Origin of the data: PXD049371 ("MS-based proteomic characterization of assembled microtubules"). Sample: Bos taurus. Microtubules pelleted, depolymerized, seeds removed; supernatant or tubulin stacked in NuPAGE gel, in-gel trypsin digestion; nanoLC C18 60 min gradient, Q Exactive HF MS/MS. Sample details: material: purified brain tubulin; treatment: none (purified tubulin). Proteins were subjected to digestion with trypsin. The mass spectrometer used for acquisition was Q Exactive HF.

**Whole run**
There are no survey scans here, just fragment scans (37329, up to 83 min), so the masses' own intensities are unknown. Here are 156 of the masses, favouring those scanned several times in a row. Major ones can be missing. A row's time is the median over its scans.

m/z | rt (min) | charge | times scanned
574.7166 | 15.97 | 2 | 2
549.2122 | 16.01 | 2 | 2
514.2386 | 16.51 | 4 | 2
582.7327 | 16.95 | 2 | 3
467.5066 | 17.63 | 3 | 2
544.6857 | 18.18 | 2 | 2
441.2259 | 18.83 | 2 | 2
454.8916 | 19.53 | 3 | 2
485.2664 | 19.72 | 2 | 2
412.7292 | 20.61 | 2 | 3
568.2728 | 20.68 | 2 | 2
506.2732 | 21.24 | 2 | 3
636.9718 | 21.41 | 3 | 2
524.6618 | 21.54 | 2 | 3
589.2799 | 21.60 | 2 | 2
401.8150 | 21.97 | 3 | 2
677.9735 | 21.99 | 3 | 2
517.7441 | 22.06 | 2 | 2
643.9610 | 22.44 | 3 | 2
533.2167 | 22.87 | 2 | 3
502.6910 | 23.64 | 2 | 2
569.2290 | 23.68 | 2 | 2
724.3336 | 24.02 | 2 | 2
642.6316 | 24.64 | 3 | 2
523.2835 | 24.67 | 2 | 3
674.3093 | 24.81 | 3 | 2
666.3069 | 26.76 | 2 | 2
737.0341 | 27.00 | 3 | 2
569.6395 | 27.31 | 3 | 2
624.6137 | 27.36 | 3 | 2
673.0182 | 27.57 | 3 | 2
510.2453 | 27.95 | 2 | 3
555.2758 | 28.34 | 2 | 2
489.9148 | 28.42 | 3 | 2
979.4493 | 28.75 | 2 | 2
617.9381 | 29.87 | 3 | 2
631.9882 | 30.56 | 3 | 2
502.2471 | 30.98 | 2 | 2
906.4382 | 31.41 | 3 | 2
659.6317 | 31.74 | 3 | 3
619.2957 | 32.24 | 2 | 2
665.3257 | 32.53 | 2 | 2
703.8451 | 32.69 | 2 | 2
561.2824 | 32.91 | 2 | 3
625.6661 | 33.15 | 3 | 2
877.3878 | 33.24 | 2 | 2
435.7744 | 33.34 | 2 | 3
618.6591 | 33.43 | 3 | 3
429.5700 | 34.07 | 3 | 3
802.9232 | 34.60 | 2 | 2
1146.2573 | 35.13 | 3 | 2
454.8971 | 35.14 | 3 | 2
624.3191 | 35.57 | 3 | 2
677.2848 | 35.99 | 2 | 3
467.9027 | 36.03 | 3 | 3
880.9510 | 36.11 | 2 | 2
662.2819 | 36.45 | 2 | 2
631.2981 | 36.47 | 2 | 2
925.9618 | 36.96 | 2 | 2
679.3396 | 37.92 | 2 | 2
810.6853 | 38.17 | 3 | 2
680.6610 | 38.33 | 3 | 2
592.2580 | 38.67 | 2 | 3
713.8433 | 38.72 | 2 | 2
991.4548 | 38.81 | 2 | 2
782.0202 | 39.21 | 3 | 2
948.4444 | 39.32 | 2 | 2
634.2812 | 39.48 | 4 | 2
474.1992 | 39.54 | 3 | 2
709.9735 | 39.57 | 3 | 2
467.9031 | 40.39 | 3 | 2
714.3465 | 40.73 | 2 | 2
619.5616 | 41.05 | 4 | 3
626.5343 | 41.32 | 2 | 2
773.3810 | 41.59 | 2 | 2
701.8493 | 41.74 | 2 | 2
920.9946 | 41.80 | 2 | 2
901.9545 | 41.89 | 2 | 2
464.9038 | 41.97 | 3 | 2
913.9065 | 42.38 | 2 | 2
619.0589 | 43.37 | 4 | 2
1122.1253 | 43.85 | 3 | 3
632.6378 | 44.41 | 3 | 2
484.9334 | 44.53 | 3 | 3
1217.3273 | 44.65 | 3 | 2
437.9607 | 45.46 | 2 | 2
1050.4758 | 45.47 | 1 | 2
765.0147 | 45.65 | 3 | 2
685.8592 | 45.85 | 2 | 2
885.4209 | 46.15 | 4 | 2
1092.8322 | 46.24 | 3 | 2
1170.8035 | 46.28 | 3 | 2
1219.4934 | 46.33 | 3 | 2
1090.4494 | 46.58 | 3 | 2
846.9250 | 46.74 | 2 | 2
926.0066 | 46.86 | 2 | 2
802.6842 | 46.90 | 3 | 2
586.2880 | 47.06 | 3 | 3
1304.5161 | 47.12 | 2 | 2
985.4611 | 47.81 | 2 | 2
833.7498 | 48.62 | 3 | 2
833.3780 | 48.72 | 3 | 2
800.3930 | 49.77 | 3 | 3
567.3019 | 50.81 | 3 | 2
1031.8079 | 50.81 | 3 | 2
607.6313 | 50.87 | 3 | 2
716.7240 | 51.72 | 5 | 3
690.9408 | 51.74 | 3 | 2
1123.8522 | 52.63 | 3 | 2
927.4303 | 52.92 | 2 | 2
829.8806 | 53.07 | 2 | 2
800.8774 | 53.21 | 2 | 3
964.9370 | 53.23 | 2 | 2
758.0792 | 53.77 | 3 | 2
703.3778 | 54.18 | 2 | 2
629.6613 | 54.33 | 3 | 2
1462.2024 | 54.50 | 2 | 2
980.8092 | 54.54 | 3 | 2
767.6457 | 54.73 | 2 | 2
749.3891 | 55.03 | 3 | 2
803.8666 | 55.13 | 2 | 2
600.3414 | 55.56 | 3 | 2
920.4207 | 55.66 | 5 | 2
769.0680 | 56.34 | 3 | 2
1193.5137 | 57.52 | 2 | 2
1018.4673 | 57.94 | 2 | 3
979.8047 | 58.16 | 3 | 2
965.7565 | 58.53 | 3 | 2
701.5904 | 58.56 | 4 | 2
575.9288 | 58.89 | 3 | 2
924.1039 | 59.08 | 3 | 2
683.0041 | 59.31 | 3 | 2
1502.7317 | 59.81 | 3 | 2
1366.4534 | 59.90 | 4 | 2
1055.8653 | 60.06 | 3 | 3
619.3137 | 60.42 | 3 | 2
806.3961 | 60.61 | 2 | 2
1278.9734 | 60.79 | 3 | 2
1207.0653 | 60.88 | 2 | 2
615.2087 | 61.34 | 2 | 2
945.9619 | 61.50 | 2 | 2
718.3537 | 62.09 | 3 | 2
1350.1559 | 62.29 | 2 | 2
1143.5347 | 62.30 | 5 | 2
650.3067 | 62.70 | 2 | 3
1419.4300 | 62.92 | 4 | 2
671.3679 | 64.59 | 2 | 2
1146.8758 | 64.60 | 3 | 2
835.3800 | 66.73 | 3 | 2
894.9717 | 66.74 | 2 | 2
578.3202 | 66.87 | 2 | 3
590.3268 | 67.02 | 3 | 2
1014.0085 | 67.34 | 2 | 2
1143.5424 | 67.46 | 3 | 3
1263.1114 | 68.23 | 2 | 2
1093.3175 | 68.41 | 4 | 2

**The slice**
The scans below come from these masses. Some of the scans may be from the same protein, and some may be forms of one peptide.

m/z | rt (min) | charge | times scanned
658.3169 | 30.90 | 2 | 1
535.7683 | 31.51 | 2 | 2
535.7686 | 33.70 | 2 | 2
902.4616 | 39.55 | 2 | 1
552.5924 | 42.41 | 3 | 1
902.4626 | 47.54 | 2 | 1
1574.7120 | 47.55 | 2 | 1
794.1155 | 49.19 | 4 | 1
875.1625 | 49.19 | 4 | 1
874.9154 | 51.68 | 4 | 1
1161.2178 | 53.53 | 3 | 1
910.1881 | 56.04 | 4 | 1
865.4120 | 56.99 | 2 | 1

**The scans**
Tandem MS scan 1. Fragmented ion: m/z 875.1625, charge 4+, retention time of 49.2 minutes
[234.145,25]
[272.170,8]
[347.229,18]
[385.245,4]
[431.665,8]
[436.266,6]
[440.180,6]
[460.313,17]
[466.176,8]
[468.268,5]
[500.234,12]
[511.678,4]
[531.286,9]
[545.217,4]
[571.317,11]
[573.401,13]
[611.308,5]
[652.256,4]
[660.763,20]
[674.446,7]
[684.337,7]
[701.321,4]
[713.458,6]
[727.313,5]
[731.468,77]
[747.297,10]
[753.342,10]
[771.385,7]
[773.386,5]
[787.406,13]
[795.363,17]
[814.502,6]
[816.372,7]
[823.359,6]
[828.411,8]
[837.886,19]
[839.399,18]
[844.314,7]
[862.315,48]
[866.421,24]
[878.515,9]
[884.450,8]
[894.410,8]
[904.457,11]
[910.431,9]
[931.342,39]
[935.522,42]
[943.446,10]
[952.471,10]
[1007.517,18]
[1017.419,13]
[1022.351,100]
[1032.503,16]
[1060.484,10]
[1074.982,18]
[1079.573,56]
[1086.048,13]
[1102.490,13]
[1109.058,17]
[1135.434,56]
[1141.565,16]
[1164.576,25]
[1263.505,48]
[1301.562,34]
Peaks accounted for:
| m/z | ion |
|---|---|
| 234.145 | y2 |
| 347.229 | y3 |
| 460.313 | y4 |
| 573.401 | y5 |
| 674.446 | y6 |
| 731.468 | y7 |
| 878.515 | y8 |
| 935.522 | y9 |
| 468.268 | y9^2+ |
| 1079.573 | y11 |
| 500.234 | b4 |
| 747.297 | b6 |
| 862.315 | b7 |
| 431.665 | b7^2+ |
| 1022.351 | b8 |
| 511.678 | b8^2+ |
| 1135.434 | b9 |
| 1263.505 | b10 |
| 660.763 | b11^2+ |
| 1017.419 | b17^2+ |
| 1102.490 | b19^2+ |
| 713.458 | y7-H2O |
| 814.502 | y8-CH4SO |
| 436.266 | y9-CH4SO^2+ |
| 531.286 | y11-H2O^2+ |
| 1007.517 | y21-NH3^2+ |
| 1109.058 | y23-H2O^2+ |
| 844.314 | b7-H2O |
| 652.256 | b11-NH3^2+ |
| 1301.562 | b25-H2O^2+ |
| 385.245 | int(GTLL) |
Likeliest peptide: (+42.01)-KEAESC(+57.02)DC(+57.02)LQGFQLTHSLGGGTGSGM(+15.99)GTLLISK, very likely
Protein: Tubulin beta-4B chain (TUBB4B, Q3MHM5) (or a close relative)

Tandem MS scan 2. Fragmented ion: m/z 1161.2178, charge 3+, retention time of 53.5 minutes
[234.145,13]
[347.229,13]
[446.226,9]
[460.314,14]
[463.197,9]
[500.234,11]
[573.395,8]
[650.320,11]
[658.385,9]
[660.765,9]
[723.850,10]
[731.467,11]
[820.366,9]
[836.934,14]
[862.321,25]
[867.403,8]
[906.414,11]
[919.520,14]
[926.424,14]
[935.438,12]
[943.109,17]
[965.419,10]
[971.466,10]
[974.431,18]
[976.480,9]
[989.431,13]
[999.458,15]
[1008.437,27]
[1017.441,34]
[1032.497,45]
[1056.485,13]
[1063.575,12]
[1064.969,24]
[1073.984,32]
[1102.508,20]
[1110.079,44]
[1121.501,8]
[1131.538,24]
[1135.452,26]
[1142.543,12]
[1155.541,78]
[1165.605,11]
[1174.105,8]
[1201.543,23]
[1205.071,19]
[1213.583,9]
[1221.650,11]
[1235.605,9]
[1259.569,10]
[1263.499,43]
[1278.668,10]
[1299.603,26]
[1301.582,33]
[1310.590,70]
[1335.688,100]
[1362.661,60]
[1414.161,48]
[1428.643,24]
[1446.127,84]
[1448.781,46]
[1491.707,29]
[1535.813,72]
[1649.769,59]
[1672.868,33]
Relative to scan 1, this peptide measures about 15.99 Da lighter. Recurring here: that scan's b11^2+, b17^2+, b19^2+, y2, y3, y4, y5 and y7. Moved by the same mass: scan 1's y9 to 919.520, y11 to 1063.575.
Peaks accounted for:
| m/z | ion |
|---|---|
| 234.145 | y2 |
| 347.229 | y3 |
| 460.314 | y4 |
| 573.395 | y5 |
| 731.467 | y7 |
| 919.520 | y9 |
| 1063.575 | y11 |
| 1221.650 | y13 |
| 1278.668 | y14 |
| 1335.688 | y15 |
| 1448.781 | y16 |
| 1535.813 | y17 |
| 1672.868 | y18 |
| 836.934 | y18^2+ |
| 1110.079 | y23^2+ |
| 1174.105 | y24^2+ |
| 1491.707 | y29^2+ |
| 500.234 | b4 |
| 862.321 | b7 |
| 1135.452 | b9 |
| 1263.499 | b10 |
| 660.765 | b11^2+ |
| 1017.441 | b17^2+ |
| 1073.984 | b18^2+ |
| 1102.508 | b19^2+ |
| 1310.590 | b25^2+ |
| 1165.605 | y24-NH3^2+ |
| 965.419 | b16-NH3^2+ |
| 1008.437 | b17-H2O^2+ |
| 1064.969 | b18-H2O^2+ |
| 1201.543 | b22-NH3^2+ |
| 1301.582 | b25-H2O^2+ |
| 1446.127 | b28-H2O^2+ |
| 1155.541 | precursor-NH3^3+ |
Likeliest peptide: (+42.01)-KEAESC(+57.02)DC(+57.02)LQGFQLTHSLGGGTGSGMGTLLISK, likely
Protein: Tubulin beta-4B chain (TUBB4B, Q3MHM5) (or a close relative), if the peptide is right

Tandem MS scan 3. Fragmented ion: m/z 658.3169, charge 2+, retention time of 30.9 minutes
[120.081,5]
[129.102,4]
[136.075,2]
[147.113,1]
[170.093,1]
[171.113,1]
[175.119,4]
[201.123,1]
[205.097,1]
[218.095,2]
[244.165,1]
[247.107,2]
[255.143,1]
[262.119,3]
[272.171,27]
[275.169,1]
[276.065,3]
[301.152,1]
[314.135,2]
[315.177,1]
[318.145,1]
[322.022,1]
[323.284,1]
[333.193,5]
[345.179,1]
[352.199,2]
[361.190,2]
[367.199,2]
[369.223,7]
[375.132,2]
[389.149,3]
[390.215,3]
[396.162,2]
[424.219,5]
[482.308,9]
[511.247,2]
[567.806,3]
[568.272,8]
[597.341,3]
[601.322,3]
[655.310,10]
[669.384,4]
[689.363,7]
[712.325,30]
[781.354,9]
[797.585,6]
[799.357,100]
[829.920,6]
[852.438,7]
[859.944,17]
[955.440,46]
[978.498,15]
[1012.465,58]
Peaks accounted for:
| m/z | ion |
|---|---|
| 147.113 | y1 |
| 367.199 | y3 |
| 424.219 | y4 |
| 511.247 | y5 |
| 568.272 | y6 |
| 655.310 | y7 |
| 712.325 | y8 |
| 799.357 | y9 |
| 955.440 | y11 |
| 1012.465 | y12 |
| 361.190 | b4 |
| 781.354 | y9-H2O |
| 129.102 | a2 |
| 333.193 | a4 |
| 205.097 | int(FG) |
| 262.119 | int(FGG) |
| 301.152 | int(GGVS) |
| 120.081 | Imm-F |
| 136.075 | Imm-Y |
Likeliest peptide: GVFGGVSGSGSGGYK, near certain

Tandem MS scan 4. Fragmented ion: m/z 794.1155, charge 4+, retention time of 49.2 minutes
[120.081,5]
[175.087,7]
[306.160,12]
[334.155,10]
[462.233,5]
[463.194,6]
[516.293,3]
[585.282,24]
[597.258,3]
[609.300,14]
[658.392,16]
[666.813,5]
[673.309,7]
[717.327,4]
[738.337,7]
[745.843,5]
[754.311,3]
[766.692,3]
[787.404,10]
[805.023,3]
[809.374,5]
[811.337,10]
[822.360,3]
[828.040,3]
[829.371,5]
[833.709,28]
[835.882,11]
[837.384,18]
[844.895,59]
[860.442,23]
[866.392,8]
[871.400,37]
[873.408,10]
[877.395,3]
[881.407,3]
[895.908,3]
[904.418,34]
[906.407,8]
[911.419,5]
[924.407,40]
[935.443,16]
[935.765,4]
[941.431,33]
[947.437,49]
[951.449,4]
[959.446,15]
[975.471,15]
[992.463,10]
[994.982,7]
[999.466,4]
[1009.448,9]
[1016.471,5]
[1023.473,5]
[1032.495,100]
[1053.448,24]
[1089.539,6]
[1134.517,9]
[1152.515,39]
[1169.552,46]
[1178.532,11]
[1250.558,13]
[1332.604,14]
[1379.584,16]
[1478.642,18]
Peaks accounted for:
| m/z | ion |
|---|---|
| 658.392 | y5 |
| 860.442 | y7 |
| 975.471 | y8 |
| 1032.495 | y9 |
| 1169.552 | y10 |
| 585.282 | y10^2+ |
| 1332.604 | y11 |
| 666.813 | y11^2+ |
| 717.327 | y12^2+ |
| 745.843 | y13^2+ |
| 844.895 | y15^2+ |
| 833.709 | y22^3+ |
| 871.400 | y23^3+ |
| 904.418 | y24^3+ |
| 947.437 | y25^3+ |
| 1009.448 | y26^3+ |
| 334.155 | b2 |
| 463.194 | b3 |
| 877.395 | b7 |
| 1152.515 | y10-NH3 |
| 835.882 | y15-H2O^2+ |
| 306.160 | a2 |
| 120.081 | Imm-F |
Likeliest peptide: FWEVISDEH(+57.02)GIDPTGTYHGDSDLQLER, toss-up; or FWEVISDE(+57.02)HGIDPTGTYHGDSDLQLER, long shot; or FWEVISDEHGID(+57.02)PTGTYHGDSDLQLER, long shot; or FWEVISD(+57.02)EHGIDPTGTYHGDSDLQLER, long shot
Too few site-determining ions to place the modification firmly.
Protein: Tubulin beta-4B chain (TUBB4B, Q3MHM5) (or a close relative), if the peptide is right

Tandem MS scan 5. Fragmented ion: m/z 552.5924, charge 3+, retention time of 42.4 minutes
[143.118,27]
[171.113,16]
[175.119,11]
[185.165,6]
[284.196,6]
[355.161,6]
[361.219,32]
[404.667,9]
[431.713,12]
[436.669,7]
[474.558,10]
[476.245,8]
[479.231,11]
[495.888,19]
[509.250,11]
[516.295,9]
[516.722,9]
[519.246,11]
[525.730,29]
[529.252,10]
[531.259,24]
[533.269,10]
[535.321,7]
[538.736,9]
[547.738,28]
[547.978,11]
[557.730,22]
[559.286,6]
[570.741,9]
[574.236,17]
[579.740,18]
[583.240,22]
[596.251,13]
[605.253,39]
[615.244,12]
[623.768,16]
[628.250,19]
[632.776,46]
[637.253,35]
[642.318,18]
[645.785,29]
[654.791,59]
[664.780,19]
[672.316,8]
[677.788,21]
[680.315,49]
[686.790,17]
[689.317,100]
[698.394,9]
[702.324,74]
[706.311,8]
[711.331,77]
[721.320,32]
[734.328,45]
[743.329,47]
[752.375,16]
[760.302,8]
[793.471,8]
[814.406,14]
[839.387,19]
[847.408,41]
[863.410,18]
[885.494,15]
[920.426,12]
Peaks accounted for:
| m/z | ion |
|---|---|
| 175.119 | y1 |
| 361.219 | y3 |
| 476.245 | y4 |
| 579.740 | y10^2+ |
| 637.253 | y11^2+ |
| 686.790 | y12^2+ |
| 743.329 | y13^2+ |
| 495.888 | y13^3+ |
| 171.113 | b2 |
| 284.196 | b3 |
| 559.286 | y5-CH4SO |
| 706.311 | y6-H2O |
| 814.406 | y8-CH4SO |
| 547.738 | y10-CH4SO^2+ |
| 570.741 | y10-H2O^2+ |
| 605.253 | y11-CH4SO^2+ |
| 628.250 | y11-H2O^2+ |
| 654.791 | y12-CH4SO^2+ |
| 677.788 | y12-H2O^2+ |
| 711.331 | y13-CH4SO^2+ |
| 734.328 | y13-H2O^2+ |
| 143.118 | a2 |
| 531.259 | precursor-CH4SO^3+ |
Likeliest peptide: AVLVDLEPGTM(+15.99)DSVR + a calcium ion in place of two protons (+37.947 Da) (site open), likely; or AVLVDLEP(+15.99)GTMDSVR plus a calcium ion in place of two protons (+37.947 Da), site not determined, long shot
Too few site-determining ions to place the modification firmly.
Protein: Tubulin beta-4B chain (TUBB4B, Q3MHM5) (or a close relative)

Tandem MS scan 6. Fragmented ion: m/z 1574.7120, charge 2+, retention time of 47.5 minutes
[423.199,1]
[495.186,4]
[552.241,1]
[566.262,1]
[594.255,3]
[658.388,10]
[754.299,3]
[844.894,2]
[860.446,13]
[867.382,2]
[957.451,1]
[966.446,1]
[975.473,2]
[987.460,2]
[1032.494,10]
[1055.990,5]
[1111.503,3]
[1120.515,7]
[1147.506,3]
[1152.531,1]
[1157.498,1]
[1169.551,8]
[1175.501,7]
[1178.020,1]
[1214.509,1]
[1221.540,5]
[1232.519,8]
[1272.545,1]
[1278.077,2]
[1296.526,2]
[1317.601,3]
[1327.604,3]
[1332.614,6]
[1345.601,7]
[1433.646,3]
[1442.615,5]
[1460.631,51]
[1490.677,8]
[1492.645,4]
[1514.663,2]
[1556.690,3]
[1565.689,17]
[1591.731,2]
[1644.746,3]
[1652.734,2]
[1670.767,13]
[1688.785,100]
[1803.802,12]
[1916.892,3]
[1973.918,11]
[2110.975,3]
Peaks accounted for:
| m/z | ion |
|---|---|
| 658.388 | y5 |
| 860.446 | y7 |
| 975.473 | y8 |
| 1032.494 | y9 |
| 1169.551 | y10 |
| 1332.614 | y11 |
| 1490.677 | y13 |
| 1591.731 | y14 |
| 1688.785 | y15 |
| 844.894 | y15^2+ |
| 1803.802 | y16 |
| 1916.892 | y17 |
| 1973.918 | y18 |
| 987.460 | y18^2+ |
| 2110.975 | y19 |
| 1055.990 | y19^2+ |
| 1120.515 | y20^2+ |
| 1178.020 | y21^2+ |
| 1221.540 | y22^2+ |
| 1278.077 | y23^2+ |
| 495.186 | b3 |
| 594.255 | b4 |
| 1175.501 | b9 |
| 1232.519 | b10 |
| 1345.601 | b11 |
| 1460.631 | b12 |
| 1152.531 | y10-NH3 |
| 1670.767 | y15-H2O |
| 1111.503 | y20-H2O^2+ |
| 1214.509 | b10-H2O |
| 1442.615 | b12-H2O |
| 566.262 | a4 |
| 1147.506 | a9 |
| 1317.601 | a11 |
| 1565.689 | precursor-H2O^2+ |
| 423.199 | int(HGID) |
Likeliest peptide: FW(+31.99)EVISDEHGIDPTGTYHGDSDLQLER, very likely
Protein: Tubulin beta-4B chain (TUBB4B, Q3MHM5) (or a close relative)

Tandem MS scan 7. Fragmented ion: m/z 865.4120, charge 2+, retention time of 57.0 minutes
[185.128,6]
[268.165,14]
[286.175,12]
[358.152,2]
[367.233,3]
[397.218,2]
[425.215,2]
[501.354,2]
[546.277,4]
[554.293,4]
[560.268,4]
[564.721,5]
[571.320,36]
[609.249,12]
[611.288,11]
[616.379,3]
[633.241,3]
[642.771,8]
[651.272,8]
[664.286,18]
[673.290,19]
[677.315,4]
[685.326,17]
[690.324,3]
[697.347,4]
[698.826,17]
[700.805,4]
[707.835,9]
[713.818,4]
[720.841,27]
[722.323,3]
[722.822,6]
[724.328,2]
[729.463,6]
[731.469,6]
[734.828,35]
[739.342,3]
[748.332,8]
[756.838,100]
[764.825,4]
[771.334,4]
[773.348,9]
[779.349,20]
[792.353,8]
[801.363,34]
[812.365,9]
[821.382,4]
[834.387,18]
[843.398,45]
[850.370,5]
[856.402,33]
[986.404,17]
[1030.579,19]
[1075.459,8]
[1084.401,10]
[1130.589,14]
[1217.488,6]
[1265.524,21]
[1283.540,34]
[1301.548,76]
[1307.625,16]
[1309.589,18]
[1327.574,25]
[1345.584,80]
Peaks accounted for:
| m/z | ion |
|---|---|
| 611.288 | y5 |
| 739.342 | y6 |
| 1345.584 | y11 |
| 673.290 | y11^2+ |
| 722.822 | y12^2+ |
| 773.348 | y13^2+ |
| 185.128 | b2 |
| 286.175 | b3 |
| 722.323 | y6-NH3 |
| 850.370 | y7-NH3 |
| 1327.574 | y11-H2O |
| 664.286 | y11-H2O^2+ |
| 713.818 | y12-H2O^2+ |
| 821.382 | y14-NH3^2+ |
| 268.165 | b3-H2O |
| 367.233 | b4-H2O |
| 856.402 | precursor-H2O^2+ |
Likeliest peptide: ALTVPELTQQMFDAK plus a calcium ion in place of two protons (+37.947 Da), site not determined, toss-up
Protein: Tubulin beta-4B chain (TUBB4B, Q3MHM5) (or a close relative), if the peptide is right

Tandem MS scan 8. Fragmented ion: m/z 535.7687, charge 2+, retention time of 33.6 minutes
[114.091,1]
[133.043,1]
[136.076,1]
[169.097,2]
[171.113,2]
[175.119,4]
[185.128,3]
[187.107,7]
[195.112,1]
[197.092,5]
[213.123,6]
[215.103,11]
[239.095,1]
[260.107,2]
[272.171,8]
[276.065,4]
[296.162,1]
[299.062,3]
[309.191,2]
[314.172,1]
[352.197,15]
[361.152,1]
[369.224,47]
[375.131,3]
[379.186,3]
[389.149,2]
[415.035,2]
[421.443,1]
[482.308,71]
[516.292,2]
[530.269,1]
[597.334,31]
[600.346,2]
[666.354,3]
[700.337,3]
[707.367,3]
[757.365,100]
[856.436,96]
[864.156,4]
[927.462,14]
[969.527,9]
Peaks accounted for: -
Likeliest peptide: not identified

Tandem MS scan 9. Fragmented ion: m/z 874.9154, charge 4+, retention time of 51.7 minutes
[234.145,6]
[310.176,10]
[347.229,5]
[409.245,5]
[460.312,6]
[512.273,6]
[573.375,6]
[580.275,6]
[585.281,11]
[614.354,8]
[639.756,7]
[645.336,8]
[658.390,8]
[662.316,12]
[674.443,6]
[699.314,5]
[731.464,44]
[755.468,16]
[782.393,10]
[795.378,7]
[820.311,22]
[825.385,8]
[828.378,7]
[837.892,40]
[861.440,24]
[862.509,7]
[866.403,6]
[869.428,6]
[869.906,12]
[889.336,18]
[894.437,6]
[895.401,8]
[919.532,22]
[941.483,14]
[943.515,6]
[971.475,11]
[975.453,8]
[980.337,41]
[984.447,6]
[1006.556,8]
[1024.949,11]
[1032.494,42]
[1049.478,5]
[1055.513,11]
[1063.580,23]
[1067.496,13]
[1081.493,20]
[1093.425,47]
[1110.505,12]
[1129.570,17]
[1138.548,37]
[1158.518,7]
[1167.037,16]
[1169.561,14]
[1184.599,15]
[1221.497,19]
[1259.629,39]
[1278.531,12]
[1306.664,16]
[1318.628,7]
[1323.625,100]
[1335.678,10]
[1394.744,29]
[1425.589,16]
Compared with scan 1, this peptide measures about 0.99 Da lighter. The peaks in common include scan 1's y2, y3, y4, y6 and y7.
Peaks accounted for:
| m/z | ion |
|---|---|
| 234.145 | y2 |
| 347.229 | y3 |
| 460.312 | y4 |
| 674.443 | y6 |
| 731.464 | y7 |
| 862.509 | y8 |
| 919.532 | y9 |
| 1006.556 | y10 |
| 1063.580 | y11 |
| 1335.678 | y15 |
| 820.311 | b7 |
| 980.337 | b8 |
| 1093.425 | b9 |
| 1221.497 | b10 |
| 1278.531 | b11 |
| 639.756 | b11^2+ |
| 1425.589 | b12 |
| 1024.949 | b17^2+ |
| 1081.493 | b18^2+ |
| 1167.037 | b21^2+ |
| 1129.570 | y23-H2O^2+ |
| 1158.518 | b21-NH3^2+ |
Likeliest peptide: KEAESC(+57.02)DC(+57.02)LQGFQLTH(+57.02)SLGGGTGSGMGTLLISK, likely
Protein: Tubulin beta-4B chain (TUBB4B, Q3MHM5) (or a close relative), if the peptide is right

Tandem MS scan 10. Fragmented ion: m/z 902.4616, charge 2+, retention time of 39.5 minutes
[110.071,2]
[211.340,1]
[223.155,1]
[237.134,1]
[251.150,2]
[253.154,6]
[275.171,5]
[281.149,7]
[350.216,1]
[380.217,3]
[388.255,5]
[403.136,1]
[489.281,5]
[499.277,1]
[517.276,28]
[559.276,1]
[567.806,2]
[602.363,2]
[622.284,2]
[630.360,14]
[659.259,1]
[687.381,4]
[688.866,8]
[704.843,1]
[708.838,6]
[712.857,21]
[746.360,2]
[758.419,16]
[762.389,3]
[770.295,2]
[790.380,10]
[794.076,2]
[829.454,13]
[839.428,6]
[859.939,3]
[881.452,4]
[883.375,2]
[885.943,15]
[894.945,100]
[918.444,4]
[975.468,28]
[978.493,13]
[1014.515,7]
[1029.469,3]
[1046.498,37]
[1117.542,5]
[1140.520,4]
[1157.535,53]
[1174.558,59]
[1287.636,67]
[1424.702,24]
Peaks accounted for: -
Likeliest peptide: unassigned

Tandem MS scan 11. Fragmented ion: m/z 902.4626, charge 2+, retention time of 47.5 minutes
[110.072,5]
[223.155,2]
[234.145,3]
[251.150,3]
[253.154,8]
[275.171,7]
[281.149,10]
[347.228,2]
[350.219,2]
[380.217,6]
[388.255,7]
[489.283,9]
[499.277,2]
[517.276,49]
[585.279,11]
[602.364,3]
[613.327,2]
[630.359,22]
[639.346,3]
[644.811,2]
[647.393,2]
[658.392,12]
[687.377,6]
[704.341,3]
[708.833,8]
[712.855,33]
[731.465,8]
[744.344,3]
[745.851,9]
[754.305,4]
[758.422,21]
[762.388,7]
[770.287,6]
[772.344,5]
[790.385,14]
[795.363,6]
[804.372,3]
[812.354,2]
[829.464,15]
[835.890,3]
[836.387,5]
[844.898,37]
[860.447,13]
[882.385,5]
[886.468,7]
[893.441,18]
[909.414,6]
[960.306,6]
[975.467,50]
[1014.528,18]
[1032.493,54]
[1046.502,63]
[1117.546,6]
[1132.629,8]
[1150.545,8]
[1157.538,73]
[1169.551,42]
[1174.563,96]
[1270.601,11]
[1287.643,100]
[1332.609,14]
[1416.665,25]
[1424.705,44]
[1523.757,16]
Peaks accounted for: -
Likeliest peptide: unknown

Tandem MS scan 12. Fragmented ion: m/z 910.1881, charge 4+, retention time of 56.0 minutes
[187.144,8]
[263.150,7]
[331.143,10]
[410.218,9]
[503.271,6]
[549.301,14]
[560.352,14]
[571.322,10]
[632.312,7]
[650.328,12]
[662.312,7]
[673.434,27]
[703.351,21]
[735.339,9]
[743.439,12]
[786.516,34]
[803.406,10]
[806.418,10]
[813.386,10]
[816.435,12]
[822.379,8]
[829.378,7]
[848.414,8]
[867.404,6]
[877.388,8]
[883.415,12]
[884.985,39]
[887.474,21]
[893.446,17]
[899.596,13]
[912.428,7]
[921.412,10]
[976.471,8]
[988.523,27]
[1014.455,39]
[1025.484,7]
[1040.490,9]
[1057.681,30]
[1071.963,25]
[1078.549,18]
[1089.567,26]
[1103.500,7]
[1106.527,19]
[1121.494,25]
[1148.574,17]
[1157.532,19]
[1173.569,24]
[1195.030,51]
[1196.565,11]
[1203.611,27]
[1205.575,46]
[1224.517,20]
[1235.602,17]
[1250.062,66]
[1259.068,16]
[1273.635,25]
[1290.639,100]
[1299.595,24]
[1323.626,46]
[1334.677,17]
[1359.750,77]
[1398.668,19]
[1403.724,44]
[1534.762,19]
Peaks accounted for:
| m/z | ion |
|---|---|
| 560.352 | y4 |
| 673.434 | y5 |
| 786.516 | y6 |
| 899.596 | y7 |
| 1057.681 | y9 |
Likeliest peptide: EAESC(+57.02)DC(+57.02)LQGFQLTHSLGGGTGSGMGTLLISK(+57.02)IR, long shot
Protein: Tubulin beta-4B chain (TUBB4B, Q3MHM5) (or a close relative), if the peptide is right

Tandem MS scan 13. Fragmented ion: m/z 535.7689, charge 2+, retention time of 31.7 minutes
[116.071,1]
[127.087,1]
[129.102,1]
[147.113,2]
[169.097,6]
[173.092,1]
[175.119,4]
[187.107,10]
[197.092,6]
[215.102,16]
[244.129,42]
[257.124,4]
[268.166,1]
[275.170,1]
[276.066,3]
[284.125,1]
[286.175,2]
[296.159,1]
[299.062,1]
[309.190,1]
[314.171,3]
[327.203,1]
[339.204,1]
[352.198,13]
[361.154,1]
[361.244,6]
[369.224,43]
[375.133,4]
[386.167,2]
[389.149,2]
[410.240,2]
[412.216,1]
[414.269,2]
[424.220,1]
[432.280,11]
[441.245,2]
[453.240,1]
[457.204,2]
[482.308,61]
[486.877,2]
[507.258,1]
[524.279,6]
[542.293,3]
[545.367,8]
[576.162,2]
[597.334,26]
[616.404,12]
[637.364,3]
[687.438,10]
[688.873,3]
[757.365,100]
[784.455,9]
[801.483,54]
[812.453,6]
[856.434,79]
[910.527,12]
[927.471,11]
Peaks accounted for: -
Likeliest peptide: no peptide assigned

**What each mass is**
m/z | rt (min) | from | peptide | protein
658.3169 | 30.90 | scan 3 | GVFGGVSGSGSGGYK | -
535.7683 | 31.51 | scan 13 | unknown | -
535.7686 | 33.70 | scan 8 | unknown | -
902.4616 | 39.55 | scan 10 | unknown | -
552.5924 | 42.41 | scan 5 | AVLVDLEPGTM(+15.99)DSVR + a calcium ion in place of two protons (+37.947 Da) (site open) (site uncertain) | TUBB4B (or a close relative)
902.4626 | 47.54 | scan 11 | unknown | -
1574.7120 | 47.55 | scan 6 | FW(+31.99)EVISDEHGIDPTGTYHGDSDLQLER | TUBB4B (or a close relative)
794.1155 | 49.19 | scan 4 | FWEVISDEH(+57.02)GIDPTGTYHGDSDLQLER (only a guess) | TUBB4B (or a close relative), if the peptide is right
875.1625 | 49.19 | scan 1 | (+42.01)-KEAESC(+57.02)DC(+57.02)LQGFQLTHSLGGGTGSGM(+15.99)GTLLISK | TUBB4B (or a close relative)
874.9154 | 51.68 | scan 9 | KEAESC(+57.02)DC(+57.02)LQGFQLTH(+57.02)SLGGGTGSGMGTLLISK (uncertain) | TUBB4B (or a close relative), if the peptide is right
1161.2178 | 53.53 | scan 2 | (+42.01)-KEAESC(+57.02)DC(+57.02)LQGFQLTHSLGGGTGSGMGTLLISK (uncertain) | TUBB4B (or a close relative), if the peptide is right
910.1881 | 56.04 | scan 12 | EAESC(+57.02)DC(+57.02)LQGFQLTHSLGGGTGSGMGTLLISK(+57.02)IR (only a guess) | TUBB4B (or a close relative), if the peptide is right
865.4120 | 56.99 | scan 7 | ALTVPELTQQMFDAK and a calcium ion in place of two protons (+37.947 Da), position not fixed by the fragments (only a guess) | TUBB4B (or a close relative), if the peptide is right

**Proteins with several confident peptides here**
- Scans 1, 5 and 6: 3 peptides of Tubulin beta-4B chain (TUBB4B, Q3MHM5). These scans cover residues 20-46, 63-77 and 122-154 of its 445 residues. Each could also come from a close relative. Scans 2, 4, 7, 9 and 12 may belong here too.